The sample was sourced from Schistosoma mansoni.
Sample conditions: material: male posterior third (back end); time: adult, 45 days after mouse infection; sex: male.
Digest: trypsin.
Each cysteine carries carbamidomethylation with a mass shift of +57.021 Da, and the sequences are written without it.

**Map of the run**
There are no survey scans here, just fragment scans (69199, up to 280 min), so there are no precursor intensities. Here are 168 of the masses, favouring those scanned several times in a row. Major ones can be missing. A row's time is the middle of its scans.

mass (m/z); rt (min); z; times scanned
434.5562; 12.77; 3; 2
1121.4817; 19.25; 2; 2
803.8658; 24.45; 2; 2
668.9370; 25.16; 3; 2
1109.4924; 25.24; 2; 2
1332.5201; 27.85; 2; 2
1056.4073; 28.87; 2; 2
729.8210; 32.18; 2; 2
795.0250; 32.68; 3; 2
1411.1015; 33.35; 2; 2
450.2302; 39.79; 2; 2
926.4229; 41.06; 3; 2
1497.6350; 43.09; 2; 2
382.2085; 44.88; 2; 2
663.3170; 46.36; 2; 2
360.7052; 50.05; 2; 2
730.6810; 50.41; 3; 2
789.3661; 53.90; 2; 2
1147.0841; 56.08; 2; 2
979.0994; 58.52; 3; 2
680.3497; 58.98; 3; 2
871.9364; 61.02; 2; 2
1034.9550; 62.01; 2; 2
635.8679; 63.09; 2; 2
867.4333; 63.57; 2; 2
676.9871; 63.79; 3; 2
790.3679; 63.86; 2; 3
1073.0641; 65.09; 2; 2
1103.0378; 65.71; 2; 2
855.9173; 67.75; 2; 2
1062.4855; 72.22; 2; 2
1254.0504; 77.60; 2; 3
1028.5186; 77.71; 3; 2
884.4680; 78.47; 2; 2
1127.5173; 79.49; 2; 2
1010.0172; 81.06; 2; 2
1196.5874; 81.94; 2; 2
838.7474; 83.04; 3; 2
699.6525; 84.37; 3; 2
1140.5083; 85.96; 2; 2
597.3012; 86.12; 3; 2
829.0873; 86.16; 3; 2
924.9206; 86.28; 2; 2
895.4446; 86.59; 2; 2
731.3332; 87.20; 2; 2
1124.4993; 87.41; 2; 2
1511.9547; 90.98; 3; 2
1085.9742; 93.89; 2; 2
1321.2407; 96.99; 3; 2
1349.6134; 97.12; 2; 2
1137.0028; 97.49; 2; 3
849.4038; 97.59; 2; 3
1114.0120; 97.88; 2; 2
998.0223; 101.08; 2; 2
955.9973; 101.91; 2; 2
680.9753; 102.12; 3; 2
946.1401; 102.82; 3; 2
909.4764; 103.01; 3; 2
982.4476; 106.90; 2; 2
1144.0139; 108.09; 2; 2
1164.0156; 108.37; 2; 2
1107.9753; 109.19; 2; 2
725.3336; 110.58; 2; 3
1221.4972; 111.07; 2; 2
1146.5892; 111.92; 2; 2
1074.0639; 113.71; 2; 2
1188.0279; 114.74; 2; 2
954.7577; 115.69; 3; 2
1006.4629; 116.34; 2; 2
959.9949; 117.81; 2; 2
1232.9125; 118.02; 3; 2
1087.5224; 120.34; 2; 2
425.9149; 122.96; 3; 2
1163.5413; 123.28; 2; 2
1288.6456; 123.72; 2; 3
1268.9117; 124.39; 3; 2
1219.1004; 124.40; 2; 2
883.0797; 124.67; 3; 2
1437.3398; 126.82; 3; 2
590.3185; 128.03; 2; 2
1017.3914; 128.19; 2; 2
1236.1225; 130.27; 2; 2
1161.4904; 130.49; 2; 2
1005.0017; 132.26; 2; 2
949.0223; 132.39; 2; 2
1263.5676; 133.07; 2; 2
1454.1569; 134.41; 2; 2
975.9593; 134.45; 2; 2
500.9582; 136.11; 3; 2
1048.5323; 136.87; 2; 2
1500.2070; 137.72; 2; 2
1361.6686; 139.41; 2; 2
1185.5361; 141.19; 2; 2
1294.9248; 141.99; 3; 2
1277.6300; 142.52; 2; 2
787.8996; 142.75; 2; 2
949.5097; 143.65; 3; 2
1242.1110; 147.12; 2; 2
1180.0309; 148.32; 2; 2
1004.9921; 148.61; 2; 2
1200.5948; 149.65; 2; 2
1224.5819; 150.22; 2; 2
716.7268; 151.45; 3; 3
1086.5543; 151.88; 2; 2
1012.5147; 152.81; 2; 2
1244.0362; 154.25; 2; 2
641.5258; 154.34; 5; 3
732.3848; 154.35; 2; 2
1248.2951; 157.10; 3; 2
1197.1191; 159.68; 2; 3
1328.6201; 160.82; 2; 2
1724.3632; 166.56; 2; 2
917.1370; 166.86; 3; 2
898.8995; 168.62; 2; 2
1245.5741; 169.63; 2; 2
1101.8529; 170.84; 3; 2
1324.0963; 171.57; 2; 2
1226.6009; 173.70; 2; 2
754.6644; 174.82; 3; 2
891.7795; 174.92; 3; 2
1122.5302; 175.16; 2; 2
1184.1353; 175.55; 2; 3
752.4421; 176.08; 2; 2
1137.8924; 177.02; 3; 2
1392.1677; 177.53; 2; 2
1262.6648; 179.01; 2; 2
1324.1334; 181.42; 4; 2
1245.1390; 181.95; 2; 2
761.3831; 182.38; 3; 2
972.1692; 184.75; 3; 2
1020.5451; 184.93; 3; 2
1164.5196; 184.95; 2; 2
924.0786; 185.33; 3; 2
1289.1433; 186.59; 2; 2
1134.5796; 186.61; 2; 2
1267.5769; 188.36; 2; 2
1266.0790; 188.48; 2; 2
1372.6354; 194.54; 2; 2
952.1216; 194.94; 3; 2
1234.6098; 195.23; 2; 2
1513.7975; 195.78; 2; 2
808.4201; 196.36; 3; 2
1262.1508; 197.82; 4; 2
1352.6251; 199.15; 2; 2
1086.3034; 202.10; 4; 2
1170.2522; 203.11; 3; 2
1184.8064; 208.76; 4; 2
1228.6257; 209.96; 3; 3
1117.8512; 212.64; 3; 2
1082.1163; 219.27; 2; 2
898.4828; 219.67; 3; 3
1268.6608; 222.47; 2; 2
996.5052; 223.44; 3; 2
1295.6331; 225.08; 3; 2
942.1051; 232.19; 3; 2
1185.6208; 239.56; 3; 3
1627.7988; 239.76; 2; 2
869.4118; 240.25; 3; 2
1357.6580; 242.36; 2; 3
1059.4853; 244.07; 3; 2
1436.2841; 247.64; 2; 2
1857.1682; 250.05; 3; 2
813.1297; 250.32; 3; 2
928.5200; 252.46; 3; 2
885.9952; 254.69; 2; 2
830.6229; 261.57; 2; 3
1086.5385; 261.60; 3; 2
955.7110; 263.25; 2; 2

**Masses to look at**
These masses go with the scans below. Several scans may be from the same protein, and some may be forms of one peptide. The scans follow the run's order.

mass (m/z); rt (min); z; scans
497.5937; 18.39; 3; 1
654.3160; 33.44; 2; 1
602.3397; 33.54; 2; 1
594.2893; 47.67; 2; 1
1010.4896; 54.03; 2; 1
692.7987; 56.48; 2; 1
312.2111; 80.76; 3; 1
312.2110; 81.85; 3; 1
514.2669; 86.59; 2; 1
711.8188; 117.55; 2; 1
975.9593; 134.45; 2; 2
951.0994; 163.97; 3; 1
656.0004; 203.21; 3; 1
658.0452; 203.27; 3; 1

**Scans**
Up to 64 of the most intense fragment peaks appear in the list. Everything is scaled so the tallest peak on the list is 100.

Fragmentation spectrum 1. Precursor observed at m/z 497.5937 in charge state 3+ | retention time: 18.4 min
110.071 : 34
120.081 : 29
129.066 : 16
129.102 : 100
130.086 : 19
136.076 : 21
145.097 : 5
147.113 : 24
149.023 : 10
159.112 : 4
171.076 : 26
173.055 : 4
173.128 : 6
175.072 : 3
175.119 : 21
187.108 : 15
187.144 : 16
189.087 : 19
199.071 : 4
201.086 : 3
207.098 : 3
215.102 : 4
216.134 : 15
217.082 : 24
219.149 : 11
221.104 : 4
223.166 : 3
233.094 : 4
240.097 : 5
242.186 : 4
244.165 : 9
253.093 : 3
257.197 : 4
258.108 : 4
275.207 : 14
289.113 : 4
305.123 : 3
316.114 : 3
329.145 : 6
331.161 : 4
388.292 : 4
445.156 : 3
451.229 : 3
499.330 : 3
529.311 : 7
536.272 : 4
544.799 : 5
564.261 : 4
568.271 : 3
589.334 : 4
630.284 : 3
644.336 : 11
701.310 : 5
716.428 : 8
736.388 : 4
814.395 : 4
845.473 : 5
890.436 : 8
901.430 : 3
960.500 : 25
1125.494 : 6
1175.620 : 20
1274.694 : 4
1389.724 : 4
Top hit: TDVSKDEAEQIKK
Conf.: 99%
Source protein: Mitochondrial 60S ribosomal protein L7/L12,putative (G4LVG9)
Peaks accounted for:
ion	m/z
y1-H2O	129.102
y1-NH3	130.086
y1	147.113
a2	189.087
b2-H2O	199.071
b2	217.082
y2-H2O	257.197
y2	275.207
int. DEA	316.114
int. AEQ	329.145
int. SKD	331.161
y3	388.292
int. DEAE	445.156
y9++	544.799
y6	716.428
y7	845.473
y8	960.500
y10	1175.620
y11	1274.694
y12	1389.724

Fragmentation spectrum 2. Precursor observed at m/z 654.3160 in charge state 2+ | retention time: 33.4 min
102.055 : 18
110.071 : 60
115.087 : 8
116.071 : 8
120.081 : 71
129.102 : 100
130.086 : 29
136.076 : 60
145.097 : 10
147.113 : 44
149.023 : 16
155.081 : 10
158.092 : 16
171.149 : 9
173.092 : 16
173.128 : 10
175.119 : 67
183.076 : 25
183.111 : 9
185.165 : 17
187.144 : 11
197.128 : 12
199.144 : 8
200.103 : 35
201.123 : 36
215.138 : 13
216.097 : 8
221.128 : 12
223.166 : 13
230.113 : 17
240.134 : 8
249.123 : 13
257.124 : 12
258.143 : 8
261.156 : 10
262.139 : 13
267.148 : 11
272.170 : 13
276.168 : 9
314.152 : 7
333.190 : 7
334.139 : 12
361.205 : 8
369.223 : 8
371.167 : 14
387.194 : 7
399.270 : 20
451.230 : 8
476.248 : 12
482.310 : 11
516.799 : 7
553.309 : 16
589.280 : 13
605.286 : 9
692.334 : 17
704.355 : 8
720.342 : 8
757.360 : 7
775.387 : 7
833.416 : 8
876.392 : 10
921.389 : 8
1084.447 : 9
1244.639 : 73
Top hit: AQADFAVESQNK
Conf.: 99%
Source protein: Synapse-associated protein, putative (G4M0F8)
Peaks accounted for:
ion	m/z
immonium E	102.055
immonium F	120.081
y1-H2O	129.102
y1-NH3	130.086
y1	147.113
b2-NH3	183.076
b2	200.103
y2	261.156
int. ADF	334.139
y4	476.248
y5	605.286
y6	704.355
y7	775.387

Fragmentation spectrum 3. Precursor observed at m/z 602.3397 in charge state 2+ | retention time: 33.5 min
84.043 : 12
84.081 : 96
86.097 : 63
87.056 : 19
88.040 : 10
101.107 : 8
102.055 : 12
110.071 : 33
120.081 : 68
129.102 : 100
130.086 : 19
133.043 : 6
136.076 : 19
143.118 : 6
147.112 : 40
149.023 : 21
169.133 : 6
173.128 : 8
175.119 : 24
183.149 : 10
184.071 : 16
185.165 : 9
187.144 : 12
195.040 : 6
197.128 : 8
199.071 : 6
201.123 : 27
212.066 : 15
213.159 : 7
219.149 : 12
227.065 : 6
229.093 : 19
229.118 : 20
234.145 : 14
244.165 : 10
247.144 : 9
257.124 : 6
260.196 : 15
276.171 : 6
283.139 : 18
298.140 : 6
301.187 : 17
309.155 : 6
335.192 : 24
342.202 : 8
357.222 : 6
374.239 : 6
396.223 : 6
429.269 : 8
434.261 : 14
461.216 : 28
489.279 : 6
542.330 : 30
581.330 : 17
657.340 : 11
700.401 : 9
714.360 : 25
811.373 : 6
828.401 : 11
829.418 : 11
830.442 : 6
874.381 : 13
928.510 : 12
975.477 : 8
Top hit: KFVESAPANIK
Conf.: 99%
Source protein: Mitochondrial 60S ribosomal protein L7/L12,putative (G4LVG9)
Peaks accounted for:
ion	m/z
immonium K-NH3	84.081
immonium L/I	86.097
immonium N	87.056
a1	101.107
immonium E	102.055
immonium F	120.081
y1-H2O	129.102
y1-NH3	130.086
y1	147.112
y2	260.196
b2	276.171
int. PAN	283.139
y3	374.239
int. PANI	396.223
y5	542.330
y7	700.401
b8	830.442
y9	928.510

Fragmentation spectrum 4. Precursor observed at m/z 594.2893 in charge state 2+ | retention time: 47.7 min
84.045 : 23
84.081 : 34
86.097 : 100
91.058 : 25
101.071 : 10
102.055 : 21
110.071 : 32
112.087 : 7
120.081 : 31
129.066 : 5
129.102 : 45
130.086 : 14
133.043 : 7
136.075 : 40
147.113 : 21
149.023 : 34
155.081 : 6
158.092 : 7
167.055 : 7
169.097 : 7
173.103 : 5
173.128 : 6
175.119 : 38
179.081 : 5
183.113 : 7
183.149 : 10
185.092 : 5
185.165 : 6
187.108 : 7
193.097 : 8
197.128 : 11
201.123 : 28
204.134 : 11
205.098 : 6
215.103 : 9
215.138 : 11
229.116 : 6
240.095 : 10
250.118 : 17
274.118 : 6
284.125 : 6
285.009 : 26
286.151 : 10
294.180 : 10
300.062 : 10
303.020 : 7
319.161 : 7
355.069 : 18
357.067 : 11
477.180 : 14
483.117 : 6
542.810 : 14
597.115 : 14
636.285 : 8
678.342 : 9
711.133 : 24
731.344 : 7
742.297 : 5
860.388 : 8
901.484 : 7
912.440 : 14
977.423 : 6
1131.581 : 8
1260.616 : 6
Top hit: VDIEDANHFK
Conf.: 99%
Source protein: Glycos_transf_1 domain-containing protein (A0A5K4F0U1)
Peaks accounted for:
ion	m/z
immonium E-H2O	84.045
immonium K-NH3	84.081
immonium L/I	86.097
immonium E	102.055
immonium H	110.071
immonium F	120.081
y1-H2O	129.102
y1-NH3	130.086
y1	147.113
a2	187.108
b2	215.103
y2	294.180
y6	731.344
y7	860.388

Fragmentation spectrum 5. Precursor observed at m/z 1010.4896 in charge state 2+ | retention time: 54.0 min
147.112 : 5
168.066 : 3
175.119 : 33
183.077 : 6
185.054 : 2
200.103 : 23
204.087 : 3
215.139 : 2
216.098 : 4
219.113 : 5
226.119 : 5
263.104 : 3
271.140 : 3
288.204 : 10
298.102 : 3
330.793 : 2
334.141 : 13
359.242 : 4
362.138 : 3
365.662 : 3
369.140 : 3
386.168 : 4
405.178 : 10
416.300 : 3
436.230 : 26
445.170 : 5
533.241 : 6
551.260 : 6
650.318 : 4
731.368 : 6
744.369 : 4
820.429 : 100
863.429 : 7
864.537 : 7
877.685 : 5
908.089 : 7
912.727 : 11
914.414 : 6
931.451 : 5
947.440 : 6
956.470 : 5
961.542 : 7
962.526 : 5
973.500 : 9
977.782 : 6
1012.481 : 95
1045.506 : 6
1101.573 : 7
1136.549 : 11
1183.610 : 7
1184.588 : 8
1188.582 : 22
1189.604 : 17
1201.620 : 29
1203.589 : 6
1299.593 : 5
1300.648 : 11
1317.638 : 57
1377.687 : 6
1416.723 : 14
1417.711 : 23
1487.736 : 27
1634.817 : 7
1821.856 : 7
Against scan 2, this peptide measures about 712.35 Da heavier. The peaks in common include that scan's b2. Shifted by that mass: scan 2's y2 to 973.500 (y8 here), y4 to 1188.582 (y10 here), y5 to 1317.638 (y11 here), y6 to 1416.723 (y12 here), y7 to 1487.736 (y13 here).
Top hit: AQADFAVESQNKNEEAIR
Conf.: 99%
Source protein: Synapse-associated protein, putative (G4M0F8)
Peaks accounted for:
ion	m/z
y1	175.119
b2-NH3	183.077
b2	200.103
b3	271.140
y2	288.204
int. ADF	334.141
y3	359.242
b4-NH3	369.140
b4	386.168
int. ADFA	405.178
b5	533.241
y11-H2O++	650.318
y6	731.368
y13++	744.369
b17-H2O++	914.414
y8-NH3	956.470
y8	973.500
y9	1101.573
y10	1188.582
y11	1317.638
y12	1416.723
y13	1487.736
y14	1634.817

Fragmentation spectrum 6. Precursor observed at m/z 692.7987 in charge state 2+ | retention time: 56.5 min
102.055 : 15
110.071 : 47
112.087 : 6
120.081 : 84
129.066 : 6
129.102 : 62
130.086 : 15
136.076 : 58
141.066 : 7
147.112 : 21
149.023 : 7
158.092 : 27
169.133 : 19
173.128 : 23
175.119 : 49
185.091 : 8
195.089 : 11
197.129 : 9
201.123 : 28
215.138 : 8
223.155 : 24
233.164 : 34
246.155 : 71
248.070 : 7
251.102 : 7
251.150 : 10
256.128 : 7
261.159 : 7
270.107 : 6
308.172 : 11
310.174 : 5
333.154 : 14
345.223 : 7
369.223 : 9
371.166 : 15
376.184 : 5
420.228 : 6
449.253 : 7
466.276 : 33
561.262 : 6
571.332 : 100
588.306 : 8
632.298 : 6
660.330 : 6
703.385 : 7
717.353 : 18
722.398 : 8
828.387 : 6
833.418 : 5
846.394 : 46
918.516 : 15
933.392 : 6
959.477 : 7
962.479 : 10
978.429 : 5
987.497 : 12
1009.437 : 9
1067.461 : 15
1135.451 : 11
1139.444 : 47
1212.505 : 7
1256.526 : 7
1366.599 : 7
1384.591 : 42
Top hit: YDPSNCEVCIK
Conf.: 90%
Source protein: Mesencephalic astrocyte-derived neurotrophic factor homolog (G4VJE7)
Peaks accounted for:
ion	m/z
immonium E	102.055
y1-H2O	129.102
y1-NH3	130.086
immonium Y	136.076
y1	147.112
a2	251.102
y3	420.228
y8	1009.437
p	1384.591

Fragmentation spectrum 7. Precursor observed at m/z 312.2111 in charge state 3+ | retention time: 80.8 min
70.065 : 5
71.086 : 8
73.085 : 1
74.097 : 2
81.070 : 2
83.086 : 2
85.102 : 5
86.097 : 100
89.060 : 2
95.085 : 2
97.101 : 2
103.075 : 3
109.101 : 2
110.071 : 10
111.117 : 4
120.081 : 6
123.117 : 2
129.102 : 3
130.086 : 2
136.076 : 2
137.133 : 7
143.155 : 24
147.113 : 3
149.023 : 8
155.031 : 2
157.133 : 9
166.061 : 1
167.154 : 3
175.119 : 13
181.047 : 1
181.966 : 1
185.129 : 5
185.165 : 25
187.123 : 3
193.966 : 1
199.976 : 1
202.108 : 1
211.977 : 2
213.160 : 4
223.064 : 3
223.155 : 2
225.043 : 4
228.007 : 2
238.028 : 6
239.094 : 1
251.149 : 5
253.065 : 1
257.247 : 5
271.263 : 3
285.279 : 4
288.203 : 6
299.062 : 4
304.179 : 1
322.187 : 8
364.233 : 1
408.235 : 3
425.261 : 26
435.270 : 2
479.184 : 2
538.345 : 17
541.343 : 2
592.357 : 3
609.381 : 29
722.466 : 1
Top hit: LVIALHLR
Conf.: 99%
Source protein: Glycos_transf_1 domain-containing protein (A0A5K4F0U1)
Peaks accounted for:
ion	m/z
immonium L/I	86.097
immonium H	110.071
int. IA-CO	157.133
y1	175.119
int. IA	185.129
a2	185.165
b2	213.160
int. LH-CO	223.155
int. LH	251.149
y2	288.203
int. ALH	322.187
int. LHL	364.233
y3-NH3	408.235
y3	425.261
int. IALH	435.270
y4	538.345
y5-NH3	592.357
y5	609.381
y6	722.466

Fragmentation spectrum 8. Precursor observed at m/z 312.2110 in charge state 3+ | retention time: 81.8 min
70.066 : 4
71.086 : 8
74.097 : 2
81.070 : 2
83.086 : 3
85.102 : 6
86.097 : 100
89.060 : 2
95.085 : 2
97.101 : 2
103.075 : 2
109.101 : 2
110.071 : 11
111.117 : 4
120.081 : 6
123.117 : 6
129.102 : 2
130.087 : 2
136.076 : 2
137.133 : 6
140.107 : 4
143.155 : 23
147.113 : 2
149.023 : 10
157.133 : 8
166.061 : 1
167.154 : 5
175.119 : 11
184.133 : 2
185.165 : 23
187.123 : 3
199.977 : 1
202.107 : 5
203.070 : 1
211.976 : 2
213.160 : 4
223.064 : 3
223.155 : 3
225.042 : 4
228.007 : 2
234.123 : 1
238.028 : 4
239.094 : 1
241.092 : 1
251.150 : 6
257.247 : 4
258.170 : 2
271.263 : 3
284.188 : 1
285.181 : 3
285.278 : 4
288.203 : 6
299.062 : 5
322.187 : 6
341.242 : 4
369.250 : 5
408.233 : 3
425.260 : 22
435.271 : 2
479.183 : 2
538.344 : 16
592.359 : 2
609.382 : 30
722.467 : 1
Same precursor as scan 7. The peaks in common include scan 7's b2, y1, y2, y3, y4, y5 and y6.
Top hit: LVIALHLR
Conf.: 99%
Source protein: Glycos_transf_1 domain-containing protein (A0A5K4F0U1)
Peaks accounted for:
ion	m/z
immonium L/I	86.097
immonium H	110.071
y1	175.119
a2	185.165
b2	213.160
int. LH-CO	223.155
int. LH	251.150
y2	288.203
int. ALH	322.187
y3-NH3	408.233
y3	425.260
int. IALH	435.271
y4	538.344
y5-NH3	592.359
y5	609.382
y6	722.467

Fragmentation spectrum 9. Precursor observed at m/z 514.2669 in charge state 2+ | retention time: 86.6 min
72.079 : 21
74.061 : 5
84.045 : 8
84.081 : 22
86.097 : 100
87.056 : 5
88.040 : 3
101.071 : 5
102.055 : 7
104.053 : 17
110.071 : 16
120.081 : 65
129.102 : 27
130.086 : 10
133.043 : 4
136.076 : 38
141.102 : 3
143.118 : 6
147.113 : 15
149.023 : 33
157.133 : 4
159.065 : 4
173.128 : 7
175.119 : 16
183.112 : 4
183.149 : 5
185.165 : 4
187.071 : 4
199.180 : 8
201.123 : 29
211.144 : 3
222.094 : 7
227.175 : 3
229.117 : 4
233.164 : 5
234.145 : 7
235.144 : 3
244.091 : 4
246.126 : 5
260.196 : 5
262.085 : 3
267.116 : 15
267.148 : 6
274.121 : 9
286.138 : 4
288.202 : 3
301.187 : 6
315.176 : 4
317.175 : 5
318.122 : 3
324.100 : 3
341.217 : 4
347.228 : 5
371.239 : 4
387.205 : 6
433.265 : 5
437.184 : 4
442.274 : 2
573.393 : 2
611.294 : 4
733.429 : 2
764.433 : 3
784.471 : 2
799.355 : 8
Top hit: MYCLILSK
Conf.: 99%
Source protein: Glycos_transf_1 domain-containing protein (A0A5K4F0U1)
Peaks accounted for:
ion	m/z
immonium K-NH3	84.081
immonium L/I	86.097
immonium M	104.053
y1-H2O	129.102
y1-NH3	130.086
immonium C(cam)	133.043
immonium Y	136.076
y1	147.113
y2	234.145
a2	267.116
y3	347.228
int. CLI	387.205
int. YCL	437.184
y5	573.393
y6	733.429

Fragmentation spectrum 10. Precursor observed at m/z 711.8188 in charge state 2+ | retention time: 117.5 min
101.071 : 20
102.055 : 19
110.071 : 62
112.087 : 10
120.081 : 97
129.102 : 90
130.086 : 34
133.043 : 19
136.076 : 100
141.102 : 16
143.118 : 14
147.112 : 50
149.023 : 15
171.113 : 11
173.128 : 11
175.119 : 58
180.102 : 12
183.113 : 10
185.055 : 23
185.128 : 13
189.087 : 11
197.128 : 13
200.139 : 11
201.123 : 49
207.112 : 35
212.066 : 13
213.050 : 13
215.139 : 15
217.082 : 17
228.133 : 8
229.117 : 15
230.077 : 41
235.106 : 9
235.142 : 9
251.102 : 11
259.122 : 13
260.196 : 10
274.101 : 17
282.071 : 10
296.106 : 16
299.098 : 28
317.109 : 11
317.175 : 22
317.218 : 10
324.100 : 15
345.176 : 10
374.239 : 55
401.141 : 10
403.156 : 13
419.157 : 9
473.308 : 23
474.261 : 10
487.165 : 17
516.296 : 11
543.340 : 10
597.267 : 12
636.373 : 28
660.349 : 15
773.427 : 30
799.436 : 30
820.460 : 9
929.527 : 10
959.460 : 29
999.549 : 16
Top hit: DNSFCYYVGGLK
Conf.: 99%
Source protein: Mesencephalic astrocyte-derived neurotrophic factor homolog (G4VJE7)
Peaks accounted for:
ion	m/z
immonium F	120.081
y1-H2O	129.102
y1-NH3	130.086
immonium C(cam)	133.043
immonium Y	136.076
y1	147.112
b2-H2O	212.066
b2-NH3	213.050
int. GGL	228.133
b2	230.077
y2	260.196
b3-H2O	299.098
b3	317.109
y3	317.218
y4	374.239
y5	473.308
int. CYY	487.165
y6	636.373
y7	799.436
y8	959.460

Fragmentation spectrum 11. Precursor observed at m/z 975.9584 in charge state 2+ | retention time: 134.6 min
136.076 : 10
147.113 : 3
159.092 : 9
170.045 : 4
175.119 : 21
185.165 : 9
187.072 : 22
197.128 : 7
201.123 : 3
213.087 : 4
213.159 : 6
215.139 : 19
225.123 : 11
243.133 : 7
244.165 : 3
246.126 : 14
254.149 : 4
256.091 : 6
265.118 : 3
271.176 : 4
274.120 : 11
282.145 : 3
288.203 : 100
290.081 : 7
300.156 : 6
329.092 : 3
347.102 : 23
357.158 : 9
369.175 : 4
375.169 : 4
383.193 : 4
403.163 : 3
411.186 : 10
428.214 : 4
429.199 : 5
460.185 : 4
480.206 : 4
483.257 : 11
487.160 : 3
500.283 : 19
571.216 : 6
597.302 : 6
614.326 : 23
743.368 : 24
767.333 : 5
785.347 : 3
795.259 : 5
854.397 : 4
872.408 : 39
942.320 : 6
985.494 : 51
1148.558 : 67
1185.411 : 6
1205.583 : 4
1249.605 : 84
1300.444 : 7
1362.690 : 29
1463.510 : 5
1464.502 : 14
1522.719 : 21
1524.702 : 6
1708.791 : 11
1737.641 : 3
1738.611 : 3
Top hit: ELGECLTYLEENPDIR
Conf.: 99%
Source protein: Glycos_transf_1 domain-containing protein (A0A5K4F0U1)
Peaks accounted for:
ion	m/z
immonium Y	136.076
y1	175.119
int. GE	187.072
int. PD	213.087
a2	215.139
b2-H2O	225.123
b2	243.133
int. CL-CO	246.126
int. TY	265.118
y2-NH3	271.176
int. CL	274.120
b3-H2O	282.145
y2	288.203
int. EC	290.081
b3	300.156
int. GEC-H2O	329.092
int. GEC	347.102
int. CLT-H2O	357.158
int. CLT	375.169
int. ECL	403.163
b4-H2O	411.186
b4	429.199
int. LGEC	460.185
y4-NH3	483.257
y4	500.283
b5-H2O	571.216
y5-NH3	597.302
y5	614.326
y6	743.368
b7-H2O	785.347
y7-H2O	854.397
y7	872.408
y8	985.494
y9	1148.558
y10	1249.605
y11	1362.690
y12	1522.719
y14	1708.791

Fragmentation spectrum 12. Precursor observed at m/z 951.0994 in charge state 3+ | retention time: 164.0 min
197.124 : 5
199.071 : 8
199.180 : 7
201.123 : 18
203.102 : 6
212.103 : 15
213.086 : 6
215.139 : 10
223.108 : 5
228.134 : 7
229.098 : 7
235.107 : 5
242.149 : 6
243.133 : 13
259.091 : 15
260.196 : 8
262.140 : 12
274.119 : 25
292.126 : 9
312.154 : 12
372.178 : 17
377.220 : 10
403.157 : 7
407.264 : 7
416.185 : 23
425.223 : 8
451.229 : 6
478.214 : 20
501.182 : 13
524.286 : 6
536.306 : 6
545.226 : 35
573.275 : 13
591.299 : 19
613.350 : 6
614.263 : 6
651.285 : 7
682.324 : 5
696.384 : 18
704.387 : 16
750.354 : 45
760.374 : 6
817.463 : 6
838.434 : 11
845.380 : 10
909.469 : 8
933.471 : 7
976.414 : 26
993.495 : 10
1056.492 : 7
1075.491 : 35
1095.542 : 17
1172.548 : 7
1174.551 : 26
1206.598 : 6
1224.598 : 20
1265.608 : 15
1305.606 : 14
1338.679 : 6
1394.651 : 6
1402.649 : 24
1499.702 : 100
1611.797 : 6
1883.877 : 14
Top hit: not identified

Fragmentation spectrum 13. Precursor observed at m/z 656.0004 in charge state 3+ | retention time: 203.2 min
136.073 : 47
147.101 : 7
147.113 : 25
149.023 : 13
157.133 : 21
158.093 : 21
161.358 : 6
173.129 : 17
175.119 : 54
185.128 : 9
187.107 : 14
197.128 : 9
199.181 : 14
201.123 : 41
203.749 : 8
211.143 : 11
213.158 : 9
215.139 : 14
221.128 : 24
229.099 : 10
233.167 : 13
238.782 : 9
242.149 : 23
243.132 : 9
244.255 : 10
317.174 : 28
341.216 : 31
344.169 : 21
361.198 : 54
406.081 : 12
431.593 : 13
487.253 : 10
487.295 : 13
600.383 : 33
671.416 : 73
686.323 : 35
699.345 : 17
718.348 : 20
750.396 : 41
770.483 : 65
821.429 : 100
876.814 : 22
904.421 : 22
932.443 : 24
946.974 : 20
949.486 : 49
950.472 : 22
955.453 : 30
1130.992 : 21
Top hit: DVKDPMFALQAFLEWR
Conf.: 90%
Source protein: Glycos_transf_1 domain-containing protein (A0A5K4F0U1)
Peaks accounted for:
ion	m/z
y1-NH3	158.093
y1	175.119
a2	187.107
y2-NH3	344.169
y2	361.198
b6	686.323
y5	750.396
y6	821.429
b8	904.421
y7	949.486

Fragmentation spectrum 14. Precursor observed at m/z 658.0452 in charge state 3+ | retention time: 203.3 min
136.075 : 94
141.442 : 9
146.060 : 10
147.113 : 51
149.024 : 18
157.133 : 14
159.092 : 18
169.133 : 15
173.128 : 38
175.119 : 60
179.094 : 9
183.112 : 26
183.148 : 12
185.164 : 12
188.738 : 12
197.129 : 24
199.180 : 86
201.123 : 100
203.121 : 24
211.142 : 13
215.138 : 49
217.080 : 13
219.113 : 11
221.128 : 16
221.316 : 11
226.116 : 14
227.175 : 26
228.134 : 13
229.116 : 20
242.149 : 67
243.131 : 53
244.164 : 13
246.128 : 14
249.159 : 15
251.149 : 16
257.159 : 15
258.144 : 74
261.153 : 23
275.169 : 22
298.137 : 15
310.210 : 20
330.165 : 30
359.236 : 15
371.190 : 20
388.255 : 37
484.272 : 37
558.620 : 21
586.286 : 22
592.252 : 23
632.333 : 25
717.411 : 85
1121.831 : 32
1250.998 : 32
Top hit: ISSLTLLEVADLSELLQK
Conf.: 90%
Source protein: Mitochondrial 60S ribosomal protein L7/L12,putative (G4LVG9)
Peaks accounted for:
ion	m/z
y1	147.113
a2	173.128
b2-H2O	183.112
b2	201.123
y2-H2O	257.159
y2-NH3	258.144
y2	275.169
int. LSE	330.165
y3	388.255
b5-H2O	484.272
y6	717.411

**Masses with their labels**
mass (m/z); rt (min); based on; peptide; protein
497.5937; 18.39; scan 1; TDVSKDEAEQIKK; Mitochondrial 60S ribosomal protein L7/L12,putative (G4LVG9)
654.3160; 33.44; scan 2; AQADFAVESQNK; Synapse-associated protein, putative (G4M0F8)
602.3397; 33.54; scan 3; KFVESAPANIK; Mitochondrial 60S ribosomal protein L7/L12,putative (G4LVG9)
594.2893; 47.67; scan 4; VDIEDANHFK; Glycos_transf_1 domain-containing protein (A0A5K4F0U1)
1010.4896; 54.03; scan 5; AQADFAVESQNKNEEAIR; Synapse-associated protein, putative (G4M0F8)
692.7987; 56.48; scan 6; YDPSNCEVCIK; Mesencephalic astrocyte-derived neurotrophic factor homolog (G4VJE7)
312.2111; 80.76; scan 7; LVIALHLR; Glycos_transf_1 domain-containing protein (A0A5K4F0U1)
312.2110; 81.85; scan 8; LVIALHLR; Glycos_transf_1 domain-containing protein (A0A5K4F0U1)
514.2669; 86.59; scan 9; MYCLILSK; Glycos_transf_1 domain-containing protein (A0A5K4F0U1)
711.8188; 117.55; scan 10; DNSFCYYVGGLK; Mesencephalic astrocyte-derived neurotrophic factor homolog (G4VJE7)
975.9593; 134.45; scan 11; ELGECLTYLEENPDIR; Glycos_transf_1 domain-containing protein (A0A5K4F0U1)
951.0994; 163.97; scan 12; unlabelled; -
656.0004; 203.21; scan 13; DVKDPMFALQAFLEWR; Glycos_transf_1 domain-containing protein (A0A5K4F0U1)
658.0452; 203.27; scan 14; ISSLTLLEVADLSELLQK; Mitochondrial 60S ribosomal protein L7/L12,putative (G4LVG9)

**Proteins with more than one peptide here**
- Scans 1, 3 and 14: 3 peptides of Mitochondrial 60S ribosomal protein L7/L12,putative (G4LVG9). These scans cover residues 59-76 and 146-169 of its 181 residues.
- Scans 2 and 5: 2 peptides of Synapse-associated protein, putative (G4M0F8). These scans cover residues 79-96 of its 396 residues.
- Scans 4, 7, 8, 9, 11 and 13: 5 peptides of Glycos_transf_1 domain-containing protein (A0A5K4F0U1). These scans cover residues 1-8, 61-68, 146-155, 182-197 and 315-330 of its 366 residues.
- Scans 6 and 10: 2 peptides of Mesencephalic astrocyte-derived neurotrophic factor homolog (G4VJE7). These scans cover residues 24-34 and 69-80 of its 183 residues.